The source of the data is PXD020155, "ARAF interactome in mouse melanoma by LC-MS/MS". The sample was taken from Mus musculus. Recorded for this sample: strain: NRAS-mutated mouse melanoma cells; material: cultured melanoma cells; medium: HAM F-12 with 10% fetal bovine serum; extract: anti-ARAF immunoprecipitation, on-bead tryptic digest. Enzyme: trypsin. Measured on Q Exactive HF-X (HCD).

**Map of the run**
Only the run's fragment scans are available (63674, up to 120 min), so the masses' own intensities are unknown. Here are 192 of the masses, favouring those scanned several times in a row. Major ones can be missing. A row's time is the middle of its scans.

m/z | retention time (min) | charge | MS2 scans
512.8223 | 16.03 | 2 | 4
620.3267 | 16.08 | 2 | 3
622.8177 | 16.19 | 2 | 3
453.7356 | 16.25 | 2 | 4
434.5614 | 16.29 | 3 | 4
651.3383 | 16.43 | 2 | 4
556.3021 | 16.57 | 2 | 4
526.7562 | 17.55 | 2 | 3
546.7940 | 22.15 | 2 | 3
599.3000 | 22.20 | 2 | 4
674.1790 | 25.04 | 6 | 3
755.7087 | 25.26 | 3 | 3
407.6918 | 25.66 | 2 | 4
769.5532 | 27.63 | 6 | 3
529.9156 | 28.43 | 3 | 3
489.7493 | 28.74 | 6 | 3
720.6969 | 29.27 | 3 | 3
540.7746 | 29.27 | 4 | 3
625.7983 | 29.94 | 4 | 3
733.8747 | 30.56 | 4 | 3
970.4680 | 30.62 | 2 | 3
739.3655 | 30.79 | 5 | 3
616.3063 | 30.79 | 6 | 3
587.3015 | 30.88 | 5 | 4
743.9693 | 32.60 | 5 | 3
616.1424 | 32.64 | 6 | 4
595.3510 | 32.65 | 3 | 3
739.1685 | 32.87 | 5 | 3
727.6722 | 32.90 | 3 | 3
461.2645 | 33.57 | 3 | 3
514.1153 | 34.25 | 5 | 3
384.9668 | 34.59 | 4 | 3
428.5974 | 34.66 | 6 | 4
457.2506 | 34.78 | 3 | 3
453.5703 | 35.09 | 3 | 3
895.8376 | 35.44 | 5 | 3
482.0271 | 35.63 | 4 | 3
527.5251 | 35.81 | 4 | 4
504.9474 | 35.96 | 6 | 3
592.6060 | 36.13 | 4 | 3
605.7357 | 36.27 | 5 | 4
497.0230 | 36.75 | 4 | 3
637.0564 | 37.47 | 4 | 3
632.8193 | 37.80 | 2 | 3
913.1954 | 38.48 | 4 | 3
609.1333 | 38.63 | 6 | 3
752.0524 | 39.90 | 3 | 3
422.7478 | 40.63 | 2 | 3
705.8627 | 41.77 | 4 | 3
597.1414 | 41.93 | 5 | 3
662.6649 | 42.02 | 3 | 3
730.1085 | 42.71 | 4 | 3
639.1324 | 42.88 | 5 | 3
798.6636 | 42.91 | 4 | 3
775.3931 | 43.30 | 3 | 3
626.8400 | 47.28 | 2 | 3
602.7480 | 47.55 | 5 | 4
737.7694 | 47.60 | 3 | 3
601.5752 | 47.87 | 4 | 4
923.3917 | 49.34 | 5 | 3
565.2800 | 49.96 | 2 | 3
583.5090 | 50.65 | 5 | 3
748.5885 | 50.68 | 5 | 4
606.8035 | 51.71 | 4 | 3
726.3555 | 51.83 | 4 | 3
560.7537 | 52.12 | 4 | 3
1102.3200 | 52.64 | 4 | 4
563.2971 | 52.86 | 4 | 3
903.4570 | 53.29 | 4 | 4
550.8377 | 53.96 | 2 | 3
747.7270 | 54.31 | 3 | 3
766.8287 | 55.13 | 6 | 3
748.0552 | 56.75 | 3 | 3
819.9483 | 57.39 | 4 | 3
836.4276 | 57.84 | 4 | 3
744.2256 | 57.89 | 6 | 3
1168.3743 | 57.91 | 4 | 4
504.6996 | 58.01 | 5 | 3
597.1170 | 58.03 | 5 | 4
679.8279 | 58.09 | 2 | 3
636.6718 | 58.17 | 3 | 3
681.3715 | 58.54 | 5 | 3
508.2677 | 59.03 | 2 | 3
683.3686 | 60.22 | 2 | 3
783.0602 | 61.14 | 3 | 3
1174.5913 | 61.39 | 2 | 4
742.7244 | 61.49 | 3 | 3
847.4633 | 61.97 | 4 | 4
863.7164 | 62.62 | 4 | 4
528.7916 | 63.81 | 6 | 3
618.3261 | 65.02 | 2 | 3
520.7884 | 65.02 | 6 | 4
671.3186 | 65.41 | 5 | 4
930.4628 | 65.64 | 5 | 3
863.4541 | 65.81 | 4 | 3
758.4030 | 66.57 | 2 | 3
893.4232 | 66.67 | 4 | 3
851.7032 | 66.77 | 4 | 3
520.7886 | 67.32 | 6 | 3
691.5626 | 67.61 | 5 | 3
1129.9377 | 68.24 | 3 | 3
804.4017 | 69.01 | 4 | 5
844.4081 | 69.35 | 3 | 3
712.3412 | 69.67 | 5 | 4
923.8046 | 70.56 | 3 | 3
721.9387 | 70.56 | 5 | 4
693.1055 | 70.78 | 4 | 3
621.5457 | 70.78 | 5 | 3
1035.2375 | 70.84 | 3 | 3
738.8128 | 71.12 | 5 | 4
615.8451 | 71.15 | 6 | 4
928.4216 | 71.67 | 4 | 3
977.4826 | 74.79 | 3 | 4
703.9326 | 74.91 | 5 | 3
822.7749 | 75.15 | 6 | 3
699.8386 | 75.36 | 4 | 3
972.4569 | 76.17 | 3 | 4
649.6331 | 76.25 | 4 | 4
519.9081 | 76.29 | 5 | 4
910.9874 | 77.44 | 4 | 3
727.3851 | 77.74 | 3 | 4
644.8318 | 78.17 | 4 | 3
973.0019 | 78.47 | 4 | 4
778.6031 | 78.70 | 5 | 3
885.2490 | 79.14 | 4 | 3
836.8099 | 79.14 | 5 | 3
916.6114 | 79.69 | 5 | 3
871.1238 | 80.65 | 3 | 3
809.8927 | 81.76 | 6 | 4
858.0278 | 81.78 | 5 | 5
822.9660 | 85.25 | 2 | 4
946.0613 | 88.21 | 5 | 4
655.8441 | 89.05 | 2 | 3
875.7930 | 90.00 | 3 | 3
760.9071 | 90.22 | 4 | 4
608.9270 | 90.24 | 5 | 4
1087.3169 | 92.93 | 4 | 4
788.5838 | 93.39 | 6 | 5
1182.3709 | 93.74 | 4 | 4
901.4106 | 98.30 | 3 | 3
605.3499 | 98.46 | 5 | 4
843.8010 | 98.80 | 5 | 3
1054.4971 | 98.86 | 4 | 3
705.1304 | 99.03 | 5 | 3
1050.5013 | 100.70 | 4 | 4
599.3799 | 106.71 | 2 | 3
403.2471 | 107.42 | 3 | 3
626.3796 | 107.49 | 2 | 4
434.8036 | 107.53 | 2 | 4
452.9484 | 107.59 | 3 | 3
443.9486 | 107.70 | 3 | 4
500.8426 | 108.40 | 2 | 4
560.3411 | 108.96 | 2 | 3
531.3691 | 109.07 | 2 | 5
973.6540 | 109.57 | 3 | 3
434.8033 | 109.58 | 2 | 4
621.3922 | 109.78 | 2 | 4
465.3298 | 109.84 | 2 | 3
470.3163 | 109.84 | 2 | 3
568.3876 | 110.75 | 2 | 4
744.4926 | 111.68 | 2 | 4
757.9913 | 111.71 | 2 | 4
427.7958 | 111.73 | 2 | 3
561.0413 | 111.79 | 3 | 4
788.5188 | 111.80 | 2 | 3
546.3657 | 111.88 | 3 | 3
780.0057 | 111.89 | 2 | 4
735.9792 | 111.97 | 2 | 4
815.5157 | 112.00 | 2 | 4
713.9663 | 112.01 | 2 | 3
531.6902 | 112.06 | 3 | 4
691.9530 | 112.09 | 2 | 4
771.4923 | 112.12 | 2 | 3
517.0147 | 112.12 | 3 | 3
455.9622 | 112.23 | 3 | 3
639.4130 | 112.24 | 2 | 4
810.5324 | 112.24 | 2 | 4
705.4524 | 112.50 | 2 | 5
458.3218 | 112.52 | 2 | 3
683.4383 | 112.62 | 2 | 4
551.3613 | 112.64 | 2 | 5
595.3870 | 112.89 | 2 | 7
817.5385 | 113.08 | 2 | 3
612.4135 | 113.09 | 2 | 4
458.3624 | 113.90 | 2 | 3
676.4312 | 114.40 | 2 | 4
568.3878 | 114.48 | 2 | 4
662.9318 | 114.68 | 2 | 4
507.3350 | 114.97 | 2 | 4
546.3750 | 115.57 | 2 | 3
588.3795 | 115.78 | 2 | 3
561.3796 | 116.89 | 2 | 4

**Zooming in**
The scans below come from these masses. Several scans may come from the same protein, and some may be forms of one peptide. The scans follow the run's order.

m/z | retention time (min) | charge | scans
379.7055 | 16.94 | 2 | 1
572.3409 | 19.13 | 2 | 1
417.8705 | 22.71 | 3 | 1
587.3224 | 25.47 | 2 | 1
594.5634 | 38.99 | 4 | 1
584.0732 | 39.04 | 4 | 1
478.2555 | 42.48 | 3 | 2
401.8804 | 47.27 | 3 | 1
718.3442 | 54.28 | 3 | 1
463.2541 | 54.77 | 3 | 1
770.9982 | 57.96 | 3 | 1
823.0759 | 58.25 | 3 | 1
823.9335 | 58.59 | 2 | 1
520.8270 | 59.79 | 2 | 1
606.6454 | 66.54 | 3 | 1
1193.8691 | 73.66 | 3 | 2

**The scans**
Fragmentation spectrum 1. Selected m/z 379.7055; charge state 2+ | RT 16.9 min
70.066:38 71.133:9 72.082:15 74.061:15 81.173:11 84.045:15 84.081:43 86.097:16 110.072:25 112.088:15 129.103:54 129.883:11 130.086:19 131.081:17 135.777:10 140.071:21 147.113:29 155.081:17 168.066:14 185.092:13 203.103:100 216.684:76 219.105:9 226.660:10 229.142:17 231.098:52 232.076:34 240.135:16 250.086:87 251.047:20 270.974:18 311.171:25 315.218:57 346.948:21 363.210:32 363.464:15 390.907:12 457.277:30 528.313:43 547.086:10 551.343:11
Fragment matches:
| m/z | ion |
|---|---|
| 147.113 | y1 +K |
| 457.277 | y5 |
| 229.142 | y5++ |
| 528.313 | y6 +A |
| 231.098 | b2 +TE |
| 129.103 | y1-H2O |
| 130.086 | y1-NH3 |
| 74.061 | a1 |
| 203.103 | a2 |
| 240.135 | APA internal |
| 311.171 | APAA internal |
| 70.066 | P immonium |
| 84.045 | E-H2O immonium |
| 84.081 | K-NH3 immonium |
Match: TEAPAAAK (weak, 50%)
From: Vesicle-associated membrane protein-associated protein B (Vapb, Q9QY76), if the peptide is right

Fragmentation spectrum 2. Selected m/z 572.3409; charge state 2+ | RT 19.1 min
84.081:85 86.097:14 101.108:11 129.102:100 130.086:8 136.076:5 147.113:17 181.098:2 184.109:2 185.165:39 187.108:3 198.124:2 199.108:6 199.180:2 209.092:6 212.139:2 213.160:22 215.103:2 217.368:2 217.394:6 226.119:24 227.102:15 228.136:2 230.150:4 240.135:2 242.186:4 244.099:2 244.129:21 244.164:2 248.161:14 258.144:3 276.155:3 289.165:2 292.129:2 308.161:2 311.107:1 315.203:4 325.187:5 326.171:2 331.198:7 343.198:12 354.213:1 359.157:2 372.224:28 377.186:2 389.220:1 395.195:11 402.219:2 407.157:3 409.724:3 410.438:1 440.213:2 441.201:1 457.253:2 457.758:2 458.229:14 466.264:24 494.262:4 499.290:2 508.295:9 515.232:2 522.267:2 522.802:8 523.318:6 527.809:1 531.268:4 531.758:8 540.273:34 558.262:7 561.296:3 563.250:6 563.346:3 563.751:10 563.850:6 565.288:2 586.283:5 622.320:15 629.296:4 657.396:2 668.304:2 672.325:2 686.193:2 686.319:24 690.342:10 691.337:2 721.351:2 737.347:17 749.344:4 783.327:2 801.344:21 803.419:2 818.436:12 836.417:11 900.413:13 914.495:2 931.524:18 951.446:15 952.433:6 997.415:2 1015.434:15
Fragment matches:
| m/z | ion |
|---|---|
| 147.113 | y1 +K |
| 276.155 | y2 +E |
| 561.296 | y4 +RE |
| 690.342 | y5 +E |
| 818.436 | y6 +K |
| 409.724 | y6++ |
| 931.524 | y7 +L |
| 466.264 | y7++ |
| 522.802 | y8++ +I |
| 213.160 | b2 +VI |
| 499.290 | b8++ |
| 129.102 | y1-H2O |
| 130.086 | y1-NH3 |
| 258.144 | y2-H2O |
| 672.325 | y5-H2O |
| 914.495 | y7-NH3 |
| 457.253 | y7-H2O++ |
| 185.165 | a2 |
| 84.081 | K-NH3 immonium |
| 86.097 | L/I immonium |
| 101.108 | K immonium |
| 457.758 | y7-H2O++ isotope |
Match: VILKEREEK (strong, 95%)
From: Selenocysteine insertion sequence-binding protein 2-like (Secisbp2l, Q6A098)
Another precursor seems to contribute: KDVDGAYM[Oxidation]TK (2+, m/z 572.27): b2 244.129, y2 248.161, b3 343.198, y3 395.195, y4 558.262, b6 586.283, y5 629.296, y6 686.319, b7 749.344, y7 801.344, y8 900.413, y9 1015.434

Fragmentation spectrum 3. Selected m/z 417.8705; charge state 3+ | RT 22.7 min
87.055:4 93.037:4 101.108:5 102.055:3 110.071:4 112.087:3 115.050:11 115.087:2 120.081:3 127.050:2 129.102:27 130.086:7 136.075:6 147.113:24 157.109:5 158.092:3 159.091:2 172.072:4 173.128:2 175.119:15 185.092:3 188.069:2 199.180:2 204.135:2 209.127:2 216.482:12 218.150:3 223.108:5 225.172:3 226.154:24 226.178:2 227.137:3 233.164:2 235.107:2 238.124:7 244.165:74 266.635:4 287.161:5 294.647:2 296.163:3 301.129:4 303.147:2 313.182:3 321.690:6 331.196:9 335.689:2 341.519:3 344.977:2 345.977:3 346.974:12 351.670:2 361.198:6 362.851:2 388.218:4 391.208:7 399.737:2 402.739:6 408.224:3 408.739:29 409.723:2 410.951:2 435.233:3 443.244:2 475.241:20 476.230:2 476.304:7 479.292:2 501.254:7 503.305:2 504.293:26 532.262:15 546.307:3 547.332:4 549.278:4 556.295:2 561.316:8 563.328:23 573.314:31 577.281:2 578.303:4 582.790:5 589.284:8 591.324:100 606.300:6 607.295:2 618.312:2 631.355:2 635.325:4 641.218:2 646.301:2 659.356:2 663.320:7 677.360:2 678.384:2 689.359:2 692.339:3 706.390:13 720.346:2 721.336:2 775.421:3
Fragment matches:
| m/z | ion |
|---|---|
| 175.119 | y1 +R |
| 606.300 | y5 |
| 720.346 | y6 +N |
| 476.230 | y8++ +CK |
| 532.262 | b5 |
| 266.635 | b5++ |
| 646.301 | b6 +N |
| 157.109 | y1-H2O |
| 158.092 | y1-NH3 |
| 589.284 | y5-NH3 |
| 294.647 | y5-H2O++ |
| 351.670 | y6-H2O++ |
| 87.055 | a1 |
| 101.108 | K immonium |
| 112.087 | R-NH3 immonium |
Match: NVSCKNCSIQR (moderate, 75%)
From: Histone-lysine N-methyltransferase EZH2 (Ezh2, Q61188), if the peptide is right

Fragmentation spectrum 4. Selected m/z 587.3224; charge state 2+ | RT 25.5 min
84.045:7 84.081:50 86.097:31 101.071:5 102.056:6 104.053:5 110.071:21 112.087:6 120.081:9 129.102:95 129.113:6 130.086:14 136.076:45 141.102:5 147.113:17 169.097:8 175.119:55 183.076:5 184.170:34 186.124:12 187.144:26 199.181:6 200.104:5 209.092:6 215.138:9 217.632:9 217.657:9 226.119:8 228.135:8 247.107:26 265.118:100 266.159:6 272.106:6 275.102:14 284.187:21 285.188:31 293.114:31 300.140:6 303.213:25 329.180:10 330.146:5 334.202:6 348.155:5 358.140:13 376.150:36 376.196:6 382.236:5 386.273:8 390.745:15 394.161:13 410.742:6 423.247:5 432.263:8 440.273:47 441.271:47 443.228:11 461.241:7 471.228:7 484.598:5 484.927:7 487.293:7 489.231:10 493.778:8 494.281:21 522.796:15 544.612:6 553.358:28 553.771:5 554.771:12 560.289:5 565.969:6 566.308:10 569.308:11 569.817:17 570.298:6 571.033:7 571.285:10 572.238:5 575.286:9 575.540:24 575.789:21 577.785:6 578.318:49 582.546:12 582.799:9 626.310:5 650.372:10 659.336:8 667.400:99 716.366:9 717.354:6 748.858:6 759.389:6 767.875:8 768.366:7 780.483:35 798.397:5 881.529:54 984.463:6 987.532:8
Fragment matches:
| m/z | ion |
|---|---|
| 175.119 | y1 +R |
| 303.213 | y2 +K |
| 440.273 | y3 +H |
| 553.358 | y4 +I |
| 667.400 | y5 +N |
| 334.202 | y5++ |
| 780.483 | y6 +I |
| 390.745 | y6++ |
| 881.529 | y7 +T |
| 441.271 | y7++ |
| 522.796 | y8++ +Y |
| 293.114 | b2 +EY |
| 394.161 | b3 +T |
| 423.247 | y3-NH3 |
| 650.372 | y5-NH3 |
| 382.236 | y6-NH3++ |
| 432.263 | y7-H2O++ |
| 275.102 | b2-H2O |
| 376.150 | b3-H2O |
| 489.231 | b4-H2O |
| 716.366 | b6-H2O |
| 717.354 | b6-NH3 |
| 102.056 | a1 |
| 265.118 | a2 |
| 578.318 | p-H2O++ |
| 187.144 | TI-CO internal |
| 215.138 | TI internal |
| 228.135 | IN internal |
| 266.159 | HK internal |
| 329.180 | TIN internal |
| 84.045 | E-H2O immonium |
| 84.081 | K-NH3 immonium |
| 86.097 | L/I immonium |
| 110.071 | H immonium |
| 112.087 | R-NH3 immonium |
| 129.113 | R immonium |
| 136.076 | Y immonium |
Match: EYTINIHKR (very strong, 99%)
From: Large ribosomal subunit protein eL31 (Rpl31, P62900)

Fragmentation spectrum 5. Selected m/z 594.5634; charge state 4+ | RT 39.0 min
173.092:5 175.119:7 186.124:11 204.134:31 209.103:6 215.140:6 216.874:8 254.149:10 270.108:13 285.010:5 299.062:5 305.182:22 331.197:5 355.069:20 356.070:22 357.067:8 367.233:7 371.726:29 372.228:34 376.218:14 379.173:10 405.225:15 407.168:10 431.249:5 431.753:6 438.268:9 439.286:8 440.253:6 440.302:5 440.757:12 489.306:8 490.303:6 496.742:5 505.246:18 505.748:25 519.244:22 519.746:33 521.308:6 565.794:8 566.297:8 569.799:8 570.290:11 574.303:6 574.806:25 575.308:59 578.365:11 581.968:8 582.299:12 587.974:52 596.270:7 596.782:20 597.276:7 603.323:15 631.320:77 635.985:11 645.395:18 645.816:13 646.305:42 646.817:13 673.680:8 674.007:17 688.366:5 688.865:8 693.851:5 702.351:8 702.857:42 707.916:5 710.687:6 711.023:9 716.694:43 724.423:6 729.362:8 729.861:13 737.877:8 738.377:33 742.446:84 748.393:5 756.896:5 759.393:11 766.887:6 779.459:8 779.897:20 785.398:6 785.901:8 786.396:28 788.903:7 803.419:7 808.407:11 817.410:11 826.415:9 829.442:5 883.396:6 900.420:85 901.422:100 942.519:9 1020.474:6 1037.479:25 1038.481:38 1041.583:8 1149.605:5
Fragment matches: nothing assigned
Match: none found
Seems to contain ions of: RTFPEPGDHPGVLATGK (3+, m/z 593.64): y2 204.134, y3 305.182, y4 376.218, b3 405.225, y5 489.306, b5 631.320, y7 645.395, y8 742.446, b7 785.398, b8 900.420, b9 1037.479

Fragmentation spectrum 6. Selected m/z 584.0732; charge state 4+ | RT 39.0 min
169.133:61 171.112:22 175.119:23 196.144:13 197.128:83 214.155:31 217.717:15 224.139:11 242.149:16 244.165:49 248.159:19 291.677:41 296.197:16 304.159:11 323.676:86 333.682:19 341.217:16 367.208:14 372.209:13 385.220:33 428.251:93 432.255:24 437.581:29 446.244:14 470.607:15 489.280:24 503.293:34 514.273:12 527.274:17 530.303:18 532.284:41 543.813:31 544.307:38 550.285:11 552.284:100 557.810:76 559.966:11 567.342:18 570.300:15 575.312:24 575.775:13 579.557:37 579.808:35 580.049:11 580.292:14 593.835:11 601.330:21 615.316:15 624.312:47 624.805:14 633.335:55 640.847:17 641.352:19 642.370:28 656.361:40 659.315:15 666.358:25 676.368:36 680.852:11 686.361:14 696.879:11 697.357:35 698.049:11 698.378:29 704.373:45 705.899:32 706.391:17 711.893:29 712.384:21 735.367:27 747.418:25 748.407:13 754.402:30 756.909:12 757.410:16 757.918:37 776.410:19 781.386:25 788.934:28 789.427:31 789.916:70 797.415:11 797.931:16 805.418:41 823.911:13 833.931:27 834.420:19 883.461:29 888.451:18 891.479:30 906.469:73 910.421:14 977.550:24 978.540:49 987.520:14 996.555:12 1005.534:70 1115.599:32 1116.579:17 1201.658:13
Fragment matches:
| m/z | ion |
|---|---|
| 248.159 | y2 +TK |
| 385.220 | y3 +H |
| 532.284 | y4 +F |
| 633.335 | y5 +T |
| 704.373 | y6 +A |
| 805.418 | y7 +T |
| 906.469 | y8 +T |
| 1005.534 | y9 +V |
| 1201.658 | y11 +PV |
| 601.330 | y11++ |
| 698.049 | y19+++ |
| 242.149 | b2 +QI |
| 367.208 | y3-H2O |
| 514.273 | y4-H2O |
| 615.316 | y5-H2O |
| 686.361 | y6-H2O |
| 888.451 | y8-H2O |
| 987.520 | y9-H2O |
| 224.139 | b2-H2O |
| 697.357 | b6-NH3 |
| 977.550 | b9-H2O |
| 978.540 | b9-NH3 |
| 489.280 | b9-H2O++ |
| 1115.599 | b10-NH3 |
| 557.810 | b10-H2O++ |
| 656.361 | b12-NH3++ |
| 705.899 | b13-NH3++ |
| 214.155 | a2 |
| 579.808 | p-NH3++++ |
| 296.197 | PVV internal |
Match: QITNTRPLAHPVVTTATFHTK (very strong, 99%)
From: Selenocysteine insertion sequence-binding protein 2-like (Secisbp2l, Q6A098)

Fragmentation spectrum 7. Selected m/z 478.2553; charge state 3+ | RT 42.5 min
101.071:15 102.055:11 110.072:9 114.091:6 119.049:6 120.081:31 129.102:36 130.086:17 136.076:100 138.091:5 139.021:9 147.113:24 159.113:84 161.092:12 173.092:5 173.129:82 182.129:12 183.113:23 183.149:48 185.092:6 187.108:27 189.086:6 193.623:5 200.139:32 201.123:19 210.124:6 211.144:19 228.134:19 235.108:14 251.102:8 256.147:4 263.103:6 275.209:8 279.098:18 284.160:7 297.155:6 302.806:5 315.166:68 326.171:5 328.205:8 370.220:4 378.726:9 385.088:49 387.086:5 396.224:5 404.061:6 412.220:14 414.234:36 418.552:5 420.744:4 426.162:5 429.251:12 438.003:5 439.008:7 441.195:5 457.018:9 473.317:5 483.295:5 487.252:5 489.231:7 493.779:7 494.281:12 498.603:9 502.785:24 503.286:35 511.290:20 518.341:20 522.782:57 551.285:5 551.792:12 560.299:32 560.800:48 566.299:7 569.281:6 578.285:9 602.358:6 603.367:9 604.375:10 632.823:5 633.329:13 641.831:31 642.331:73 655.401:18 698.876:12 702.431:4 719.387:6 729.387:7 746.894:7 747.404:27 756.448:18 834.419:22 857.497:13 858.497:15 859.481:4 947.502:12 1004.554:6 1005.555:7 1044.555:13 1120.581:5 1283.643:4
Fragment matches:
| m/z | ion |
|---|---|
| 147.113 | y1 +K |
| 275.209 | y2 +K |
| 719.387 | y6 |
| 834.419 | y7 +D |
| 947.502 | y8 +L |
| 1044.555 | y9 +P |
| 522.782 | y9++ |
| 566.299 | y10++ +S |
| 201.123 | b2 +SL |
| 129.102 | y1-H2O |
| 130.086 | y1-NH3 |
| 183.113 | b2-H2O |
| 284.160 | b3-H2O |
| 173.129 | a2 |
| 102.055 | E immonium |
Match: SLTSPLDDTEVKK (very strong, 99%)
From: Vesicle-associated membrane protein-associated protein B (Vapb, Q9QY76)
Another precursor seems to contribute: SVQVPIYDFTTHSRKK (4+, m/z 477.26): b2 187.108, b3 315.166, b4 414.234, b5 511.290, y4 518.341, y5 655.401, y6 756.448, y7 857.497

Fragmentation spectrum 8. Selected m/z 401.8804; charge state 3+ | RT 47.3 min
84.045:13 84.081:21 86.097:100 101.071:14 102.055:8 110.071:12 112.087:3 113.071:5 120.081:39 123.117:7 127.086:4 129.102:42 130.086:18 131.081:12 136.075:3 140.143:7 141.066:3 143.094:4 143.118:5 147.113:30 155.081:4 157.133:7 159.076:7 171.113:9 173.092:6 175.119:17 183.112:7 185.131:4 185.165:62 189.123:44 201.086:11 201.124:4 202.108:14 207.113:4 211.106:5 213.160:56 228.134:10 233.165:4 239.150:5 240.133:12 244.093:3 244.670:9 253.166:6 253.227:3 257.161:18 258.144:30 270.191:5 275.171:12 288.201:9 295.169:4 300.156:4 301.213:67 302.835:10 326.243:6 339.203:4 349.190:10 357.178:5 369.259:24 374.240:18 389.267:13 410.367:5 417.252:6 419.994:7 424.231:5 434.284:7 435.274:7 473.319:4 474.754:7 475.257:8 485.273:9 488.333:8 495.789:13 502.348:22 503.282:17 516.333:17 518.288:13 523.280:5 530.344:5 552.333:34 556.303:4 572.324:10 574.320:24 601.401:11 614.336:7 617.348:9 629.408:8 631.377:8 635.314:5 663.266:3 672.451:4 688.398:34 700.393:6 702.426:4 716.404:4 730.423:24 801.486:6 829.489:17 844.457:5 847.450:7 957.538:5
Fragment matches:
| m/z | ion |
|---|---|
| 175.119 | y1 +R |
| 288.201 | y2 +L |
| 435.274 | y3 +F |
| 572.324 | y4 +H |
| 700.393 | y5 +Q |
| 847.450 | y6 +F |
| 424.231 | y6++ |
| 474.754 | y7++ +T |
| 523.280 | y8++ +P |
| 349.190 | y8+++ |
| 159.076 | b2 +TG |
| 357.178 | b4 +PT |
| 270.191 | y2-H2O |
| 141.066 | b2-H2O |
| 131.081 | a2 |
| 228.134 | a3 |
| 84.045 | Q-NH3 immonium |
| 86.097 | L/I immonium |
| 101.071 | Q immonium |
| 110.071 | H immonium |
| 112.087 | R-NH3 immonium |
| 120.081 | F immonium |
| 475.257 | y7++ isotope |
Match: TGPTFQHFLR (very strong, 98%)
From: Mitochondrial tRNA methylthiotransferase CDK5RAP1 (Cdk5rap1, Q8BTW8)

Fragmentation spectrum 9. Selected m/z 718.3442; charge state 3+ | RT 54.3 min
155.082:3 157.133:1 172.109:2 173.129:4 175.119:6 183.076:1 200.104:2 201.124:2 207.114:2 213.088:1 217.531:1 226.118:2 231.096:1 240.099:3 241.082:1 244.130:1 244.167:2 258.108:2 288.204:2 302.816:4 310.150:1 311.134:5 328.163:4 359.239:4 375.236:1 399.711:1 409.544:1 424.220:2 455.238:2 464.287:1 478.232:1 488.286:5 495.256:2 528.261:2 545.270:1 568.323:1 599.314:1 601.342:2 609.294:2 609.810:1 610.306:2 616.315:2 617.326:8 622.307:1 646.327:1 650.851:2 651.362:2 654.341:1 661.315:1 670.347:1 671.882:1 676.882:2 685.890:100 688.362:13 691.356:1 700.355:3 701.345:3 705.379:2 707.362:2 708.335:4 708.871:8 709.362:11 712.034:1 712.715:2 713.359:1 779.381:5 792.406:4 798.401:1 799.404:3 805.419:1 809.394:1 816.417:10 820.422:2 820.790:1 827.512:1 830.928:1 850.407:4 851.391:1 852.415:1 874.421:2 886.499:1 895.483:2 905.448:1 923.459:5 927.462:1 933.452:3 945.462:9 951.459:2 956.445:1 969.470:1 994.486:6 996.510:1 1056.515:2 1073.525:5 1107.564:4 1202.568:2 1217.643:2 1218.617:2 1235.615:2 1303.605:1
Fragment matches:
| m/z | ion |
|---|---|
| 175.119 | y1 +R |
| 288.204 | y2 +L |
| 359.239 | y3 +A |
| 488.286 | y4 +E |
| 617.326 | y5 +E |
| 688.362 | y6 +A |
| 816.417 | y7 +Q |
| 945.462 | y8 +E |
| 1073.525 | y9 +Q |
| 1202.568 | y10 +E |
| 1303.605 | y11 +T |
| 478.232 | b4 |
| 708.335 | b6 +MV |
| 779.381 | b7 +A |
| 850.407 | b8 +A |
| 951.459 | b9 +T |
| 599.314 | y5-H2O |
| 670.347 | y6-H2O |
| 798.401 | y7-H2O |
| 799.404 | y7-NH3 |
| 399.711 | y7-H2O++ |
| 927.462 | y8-H2O |
| 1056.515 | y9-NH3 |
| 528.261 | y9-H2O++ |
| 933.452 | b9-H2O |
| 207.114 | a2 |
| 923.459 | a9 |
| 226.118 | AAT-H2O internal |
| 244.130 | AAT internal |
Match: AYKDMVAATEQEQAEEALR (very strong, 99%)
From: Selenocysteine insertion sequence-binding protein 2-like (Secisbp2l, Q6A098)

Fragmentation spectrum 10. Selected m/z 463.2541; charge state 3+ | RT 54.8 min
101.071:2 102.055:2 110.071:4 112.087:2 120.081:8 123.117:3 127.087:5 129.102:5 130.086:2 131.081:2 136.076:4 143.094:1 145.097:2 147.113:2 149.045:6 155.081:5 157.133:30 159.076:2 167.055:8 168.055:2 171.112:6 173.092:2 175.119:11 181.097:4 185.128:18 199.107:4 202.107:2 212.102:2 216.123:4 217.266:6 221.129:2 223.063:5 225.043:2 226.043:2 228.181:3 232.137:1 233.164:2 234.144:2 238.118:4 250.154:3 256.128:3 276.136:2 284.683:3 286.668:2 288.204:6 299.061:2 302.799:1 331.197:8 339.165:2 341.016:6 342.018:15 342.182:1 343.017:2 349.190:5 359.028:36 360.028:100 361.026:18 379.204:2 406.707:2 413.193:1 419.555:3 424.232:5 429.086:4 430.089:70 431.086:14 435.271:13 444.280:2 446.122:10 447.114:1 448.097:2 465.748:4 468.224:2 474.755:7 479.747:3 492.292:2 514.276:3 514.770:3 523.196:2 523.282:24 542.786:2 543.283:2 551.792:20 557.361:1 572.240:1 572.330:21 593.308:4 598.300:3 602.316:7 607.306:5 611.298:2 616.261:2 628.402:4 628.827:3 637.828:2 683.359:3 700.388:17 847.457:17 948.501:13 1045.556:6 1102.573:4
Compared with scan 8, the neutral mass is about 184.12 Da heavier. Shared peaks include scan 8's y2, y3, y4, y5, y6, y6++, y7++ and y8++.
Fragment matches:
| m/z | ion |
|---|---|
| 175.119 | y1 +R |
| 288.204 | y2 +L |
| 435.271 | y3 +F |
| 572.330 | y4 +H |
| 286.668 | y4++ |
| 700.388 | y5 +Q |
| 847.457 | y6 +F |
| 424.232 | y6++ |
| 948.501 | y7 +T |
| 474.755 | y7++ |
| 1045.556 | y8 +P |
| 523.282 | y8++ |
| 1102.573 | y9 +G |
| 551.792 | y9++ |
| 602.316 | y10++ +T |
| 185.128 | b2 +LA |
| 683.359 | y5-NH3 |
| 342.182 | y5-NH3++ |
| 465.748 | y7-H2O++ |
| 514.276 | y8-H2O++ |
| 514.770 | y8-NH3++ |
| 542.786 | y9-H2O++ |
| 543.283 | y9-NH3++ |
| 593.308 | y10-H2O++ |
| 628.827 | y11-H2O++ |
| 157.133 | a2 |
| 238.118 | TGP-H2O internal |
| 256.128 | TGP internal |
| 413.193 | FQH internal |
| 101.071 | Q immonium |
| 110.071 | H immonium |
| 112.087 | R-NH3 immonium |
| 120.081 | F immonium |
Match: LATGPTFQHFLR (very strong, 99%)
From: Mitochondrial tRNA methylthiotransferase CDK5RAP1 (Cdk5rap1, Q8BTW8)

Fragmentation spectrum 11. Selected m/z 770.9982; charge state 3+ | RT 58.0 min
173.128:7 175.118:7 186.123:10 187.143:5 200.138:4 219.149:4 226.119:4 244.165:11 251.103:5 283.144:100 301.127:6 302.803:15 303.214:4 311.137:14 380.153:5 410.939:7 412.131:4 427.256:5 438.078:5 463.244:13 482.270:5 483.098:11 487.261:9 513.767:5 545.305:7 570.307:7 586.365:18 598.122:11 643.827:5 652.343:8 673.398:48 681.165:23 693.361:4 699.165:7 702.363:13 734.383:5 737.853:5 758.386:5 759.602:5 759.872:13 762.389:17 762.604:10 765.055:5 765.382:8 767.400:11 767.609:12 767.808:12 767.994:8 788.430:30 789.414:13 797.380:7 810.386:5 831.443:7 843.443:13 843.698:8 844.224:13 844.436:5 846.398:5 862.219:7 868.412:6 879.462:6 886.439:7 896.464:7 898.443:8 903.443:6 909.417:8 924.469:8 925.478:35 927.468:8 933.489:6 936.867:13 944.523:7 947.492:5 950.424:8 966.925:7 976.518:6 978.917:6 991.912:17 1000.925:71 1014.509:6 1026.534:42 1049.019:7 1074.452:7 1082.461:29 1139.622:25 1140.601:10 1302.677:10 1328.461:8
Fragment matches: nothing assigned
Match: none found

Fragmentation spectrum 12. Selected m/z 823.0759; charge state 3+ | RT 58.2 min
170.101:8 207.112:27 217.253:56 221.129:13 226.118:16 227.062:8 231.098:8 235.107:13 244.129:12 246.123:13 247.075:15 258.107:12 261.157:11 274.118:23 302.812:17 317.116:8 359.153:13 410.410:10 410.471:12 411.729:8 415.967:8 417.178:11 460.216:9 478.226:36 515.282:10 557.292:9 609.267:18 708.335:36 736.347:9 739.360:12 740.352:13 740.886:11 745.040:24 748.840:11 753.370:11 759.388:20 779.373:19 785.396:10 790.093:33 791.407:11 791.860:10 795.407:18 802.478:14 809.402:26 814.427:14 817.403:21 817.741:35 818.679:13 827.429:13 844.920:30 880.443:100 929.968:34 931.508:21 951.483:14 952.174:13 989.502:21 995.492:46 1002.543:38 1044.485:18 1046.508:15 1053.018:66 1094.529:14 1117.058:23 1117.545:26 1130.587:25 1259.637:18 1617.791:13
Compared with scan 9, this peptide measures about 314.20 Da heavier. Shared peaks include that scan's b4, b6 and b7. Moved by the same mass: scan 9's y4 to 802.478 (y7 here), y5 to 931.508 (y8 here), y6 to 1002.543 (y9 here), y7 to 1130.587 (y10 here), y8 to 1259.637 (y11 here).
Fragment matches:
| m/z | ion |
|---|---|
| 802.478 | y7 |
| 931.508 | y8 +E |
| 1002.543 | y9 +A |
| 1130.587 | y10 +Q |
| 1259.637 | y11 +E |
| 1617.791 | y14 +TEQ |
| 809.402 | y14++ |
| 844.920 | y15++ +A |
| 880.443 | y16++ +A |
| 929.968 | y17++ +V |
| 995.492 | y18++ +M |
| 1053.018 | y19++ +D |
| 1117.058 | y20++ +K |
| 745.040 | y20+++ |
| 235.107 | b2 +AY |
| 478.226 | b4 +KD |
| 609.267 | b5 +M |
| 708.335 | b6 +V |
| 779.373 | b7 +A |
| 557.292 | y10-NH3++ |
| 1044.485 | y19-NH3++ |
| 460.216 | b4-H2O |
| 207.112 | a2 |
| 817.403 | p-NH3+++ |
| 231.098 | TE internal |
| 244.129 | KD internal |
| 247.075 | DM internal |
| 258.107 | EQ internal |
| 359.153 | TEQ internal |
| 417.178 | DMVA internal |
| 817.741 | p-NH3+++ isotope |
Match: AYKDMVAATEQEQAEEALRSVK (very strong, 99%)
From: Selenocysteine insertion sequence-binding protein 2-like (Secisbp2l, Q6A098)

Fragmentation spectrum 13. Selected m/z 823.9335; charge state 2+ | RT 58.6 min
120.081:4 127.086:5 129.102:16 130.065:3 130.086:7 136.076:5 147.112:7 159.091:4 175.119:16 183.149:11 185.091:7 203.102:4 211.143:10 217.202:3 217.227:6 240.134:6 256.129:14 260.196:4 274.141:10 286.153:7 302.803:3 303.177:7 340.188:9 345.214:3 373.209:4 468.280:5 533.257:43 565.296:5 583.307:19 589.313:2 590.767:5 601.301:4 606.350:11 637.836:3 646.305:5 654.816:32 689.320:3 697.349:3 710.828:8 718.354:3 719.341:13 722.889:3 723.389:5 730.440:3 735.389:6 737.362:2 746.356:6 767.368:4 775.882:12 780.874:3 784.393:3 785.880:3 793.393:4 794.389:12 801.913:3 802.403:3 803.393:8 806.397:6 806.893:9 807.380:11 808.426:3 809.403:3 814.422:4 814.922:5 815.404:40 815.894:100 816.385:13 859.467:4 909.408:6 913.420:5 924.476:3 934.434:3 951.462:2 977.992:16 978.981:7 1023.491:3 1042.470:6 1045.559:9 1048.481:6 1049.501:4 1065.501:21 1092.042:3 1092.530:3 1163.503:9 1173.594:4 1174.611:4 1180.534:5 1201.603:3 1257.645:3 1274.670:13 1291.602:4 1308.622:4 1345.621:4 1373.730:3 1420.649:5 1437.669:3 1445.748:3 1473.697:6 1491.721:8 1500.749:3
Fragment matches:
| m/z | ion |
|---|---|
| 147.112 | y1 +K |
| 260.196 | y2 +I |
| 730.440 | y5 +QRW |
| 859.467 | y6 +E |
| 1045.559 | y7 +W |
| 1173.594 | y8 +Q |
| 1274.670 | y9 +T |
| 637.836 | y9++ |
| 1373.730 | y10 +V |
| 722.889 | y11++ +A |
| 203.102 | b2 +TT |
| 274.141 | b3 +A |
| 373.209 | b4 +V |
| 1201.603 | b10 |
| 601.301 | b10++ |
| 1500.749 | b12 +WI |
| 129.102 | y1-H2O |
| 130.086 | y1-NH3 |
| 1257.645 | y9-NH3 |
| 185.091 | b2-H2O |
| 256.129 | b3-H2O |
| 345.214 | a4 |
| 814.922 | p-H2O++ |
| 159.091 | W immonium |
| 723.389 | y11++ isotope |
Match: TTAVTQWEQRWIK (very strong, 99%)
From: Mediator of RNA polymerase II transcription subunit 16 (Med16, Q6PGF3)

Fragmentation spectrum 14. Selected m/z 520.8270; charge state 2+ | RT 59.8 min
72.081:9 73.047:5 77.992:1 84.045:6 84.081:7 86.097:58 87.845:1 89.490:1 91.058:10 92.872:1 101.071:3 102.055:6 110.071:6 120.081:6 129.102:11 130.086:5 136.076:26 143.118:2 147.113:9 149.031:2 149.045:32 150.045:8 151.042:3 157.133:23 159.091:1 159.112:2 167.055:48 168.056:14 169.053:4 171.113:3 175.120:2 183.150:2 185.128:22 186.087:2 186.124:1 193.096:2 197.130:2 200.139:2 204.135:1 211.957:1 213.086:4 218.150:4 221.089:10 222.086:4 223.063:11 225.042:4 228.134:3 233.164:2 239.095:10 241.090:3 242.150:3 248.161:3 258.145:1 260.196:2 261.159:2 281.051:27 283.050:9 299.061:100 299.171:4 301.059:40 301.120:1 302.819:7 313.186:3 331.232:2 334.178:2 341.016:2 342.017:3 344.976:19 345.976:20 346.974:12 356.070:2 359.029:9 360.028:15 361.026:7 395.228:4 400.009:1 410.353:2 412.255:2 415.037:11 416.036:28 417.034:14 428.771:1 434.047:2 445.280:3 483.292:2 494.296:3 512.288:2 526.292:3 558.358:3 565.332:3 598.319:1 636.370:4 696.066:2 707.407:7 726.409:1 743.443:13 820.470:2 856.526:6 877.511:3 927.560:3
Fragment matches:
| m/z | ion |
|---|---|
| 147.113 | y1 +K |
| 218.150 | y2 +A |
| 331.232 | y3 +I |
| 445.280 | y4 +N |
| 558.358 | y5 +I |
| 743.443 | y7 +GQ |
| 856.526 | y8 +L |
| 428.771 | y8++ |
| 927.560 | y9 +A |
| 185.128 | b2 +LA |
| 483.292 | b5 +LGQ |
| 129.102 | y1-H2O |
| 130.086 | y1-NH3 |
| 200.139 | y2-H2O |
| 726.409 | y7-NH3 |
| 877.511 | b9-NH3 |
| 157.133 | a2 |
| 84.045 | Q-NH3 immonium |
| 84.081 | K-NH3 immonium |
| 86.097 | L/I immonium |
| 101.071 | Q immonium |
Match: LALGQINIAK (very strong, 99%)
From: GTP-binding protein 4 (Gtpbp4, Q99ME9)

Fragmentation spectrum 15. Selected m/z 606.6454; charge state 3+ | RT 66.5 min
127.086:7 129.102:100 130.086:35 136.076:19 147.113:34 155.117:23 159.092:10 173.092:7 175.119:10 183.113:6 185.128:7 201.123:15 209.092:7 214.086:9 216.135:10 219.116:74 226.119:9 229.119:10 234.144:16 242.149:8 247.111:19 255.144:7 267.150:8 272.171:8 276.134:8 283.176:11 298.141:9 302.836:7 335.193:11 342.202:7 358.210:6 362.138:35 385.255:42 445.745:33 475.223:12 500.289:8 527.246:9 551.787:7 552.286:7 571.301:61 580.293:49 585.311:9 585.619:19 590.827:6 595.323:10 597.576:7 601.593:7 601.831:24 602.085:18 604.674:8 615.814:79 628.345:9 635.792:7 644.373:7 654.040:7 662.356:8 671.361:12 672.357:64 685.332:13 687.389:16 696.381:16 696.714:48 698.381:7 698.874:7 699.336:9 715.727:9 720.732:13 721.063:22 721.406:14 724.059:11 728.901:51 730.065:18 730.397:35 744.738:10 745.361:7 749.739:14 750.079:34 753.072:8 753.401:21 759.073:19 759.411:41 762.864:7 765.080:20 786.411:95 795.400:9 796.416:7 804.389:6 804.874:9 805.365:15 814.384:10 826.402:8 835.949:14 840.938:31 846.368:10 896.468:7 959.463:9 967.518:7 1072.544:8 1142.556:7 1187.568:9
Fragment matches:
| m/z | ion |
|---|---|
| 175.119 | y1 +R |
| 272.171 | y2 +P |
| 385.255 | y3 +L |
| 500.289 | y4 +D |
| 445.745 | y7++ +AYR |
| 551.787 | y9++ +PD |
| 580.293 | y10++ +G |
| 615.814 | y11++ +A |
| 672.357 | y12++ +L |
| 728.901 | y13++ +L |
| 786.411 | y14++ +D |
| 835.949 | y15++ +V |
| 247.111 | b2 +M[Oxidation]V |
| 362.138 | b3 +D |
| 475.223 | b4 +L |
| 255.144 | y2-NH3 |
| 1142.556 | y10-NH3 |
| 183.113 | b2-CH4SO |
| 298.141 | b3-CH4SO |
| 795.400 | b8-H2O |
| 219.116 | a2 |
| 585.311 | p-CH4SO+++ |
| 226.119 | AGP internal |
| 242.149 | LAG internal |
| 342.202 | DLL internal |
| 136.076 | Y immonium |
| 552.286 | y9++ isotope |
Match: M[Oxidation]VDLLAGPDAYRDLPR (very strong, 99%)
From: Mitochondrial tRNA methylthiotransferase CDK5RAP1 (Cdk5rap1, Q8BTW8)

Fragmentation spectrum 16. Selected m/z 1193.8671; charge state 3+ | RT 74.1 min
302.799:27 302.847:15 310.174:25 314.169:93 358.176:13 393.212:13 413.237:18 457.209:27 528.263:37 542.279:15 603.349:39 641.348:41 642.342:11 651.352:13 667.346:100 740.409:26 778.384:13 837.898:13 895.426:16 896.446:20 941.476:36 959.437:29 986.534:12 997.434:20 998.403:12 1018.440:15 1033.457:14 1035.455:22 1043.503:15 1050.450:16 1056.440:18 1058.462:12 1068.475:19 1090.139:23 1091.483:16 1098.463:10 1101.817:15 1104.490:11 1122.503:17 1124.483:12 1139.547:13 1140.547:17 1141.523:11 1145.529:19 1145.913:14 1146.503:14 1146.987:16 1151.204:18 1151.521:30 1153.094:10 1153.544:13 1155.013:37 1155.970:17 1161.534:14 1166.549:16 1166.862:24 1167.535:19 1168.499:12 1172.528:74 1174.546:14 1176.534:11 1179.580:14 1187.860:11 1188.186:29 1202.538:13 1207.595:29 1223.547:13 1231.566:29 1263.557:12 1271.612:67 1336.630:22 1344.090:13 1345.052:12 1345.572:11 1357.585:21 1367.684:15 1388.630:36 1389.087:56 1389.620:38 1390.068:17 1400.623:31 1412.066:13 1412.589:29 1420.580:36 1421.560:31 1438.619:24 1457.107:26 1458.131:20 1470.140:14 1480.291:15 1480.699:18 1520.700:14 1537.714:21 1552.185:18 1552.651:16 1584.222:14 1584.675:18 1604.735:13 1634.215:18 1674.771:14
Fragment matches: nothing assigned
Match: no peptide assigned

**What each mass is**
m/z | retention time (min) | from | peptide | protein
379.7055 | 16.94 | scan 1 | TEAPAAAK (only a guess) | Vapb, if the peptide is right
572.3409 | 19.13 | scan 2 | VILKEREEK | Secisbp2l
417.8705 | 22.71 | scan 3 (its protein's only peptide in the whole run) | NVSCKNCSIQR (uncertain) | Ezh2, if the peptide is right (rests on one peptide)
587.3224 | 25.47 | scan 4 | EYTINIHKR | Rpl31
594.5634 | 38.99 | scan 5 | no label | -
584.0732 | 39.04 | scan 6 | QITNTRPLAHPVVTTATFHTK | Secisbp2l
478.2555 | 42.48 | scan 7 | SLTSPLDDTEVKK | Vapb
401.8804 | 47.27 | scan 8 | TGPTFQHFLR | Cdk5rap1
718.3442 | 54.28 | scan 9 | AYKDMVAATEQEQAEEALR | Secisbp2l
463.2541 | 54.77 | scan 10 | LATGPTFQHFLR | Cdk5rap1
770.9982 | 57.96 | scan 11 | no label | -
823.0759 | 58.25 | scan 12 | AYKDMVAATEQEQAEEALRSVK | Secisbp2l
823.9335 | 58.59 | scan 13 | TTAVTQWEQRWIK | Med16
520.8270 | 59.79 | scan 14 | LALGQINIAK | Gtpbp4
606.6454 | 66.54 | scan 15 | M[Oxidation]VDLLAGPDAYRDLPR | Cdk5rap1
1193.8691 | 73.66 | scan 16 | no label | -

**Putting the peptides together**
- Scans 2, 6, 9 and 12: 4 peptides of Selenocysteine insertion sequence-binding protein 2-like (Secisbp2l, Q6A098). These scans cover residues 506-526, 573-581 and 812-833 of its 1086 residues.
- Scans 8, 10 and 15: 3 peptides of Mitochondrial tRNA methylthiotransferase CDK5RAP1 (Cdk5rap1, Q8BTW8). These scans cover residues 57-68 and 197-212 of its 588 residues.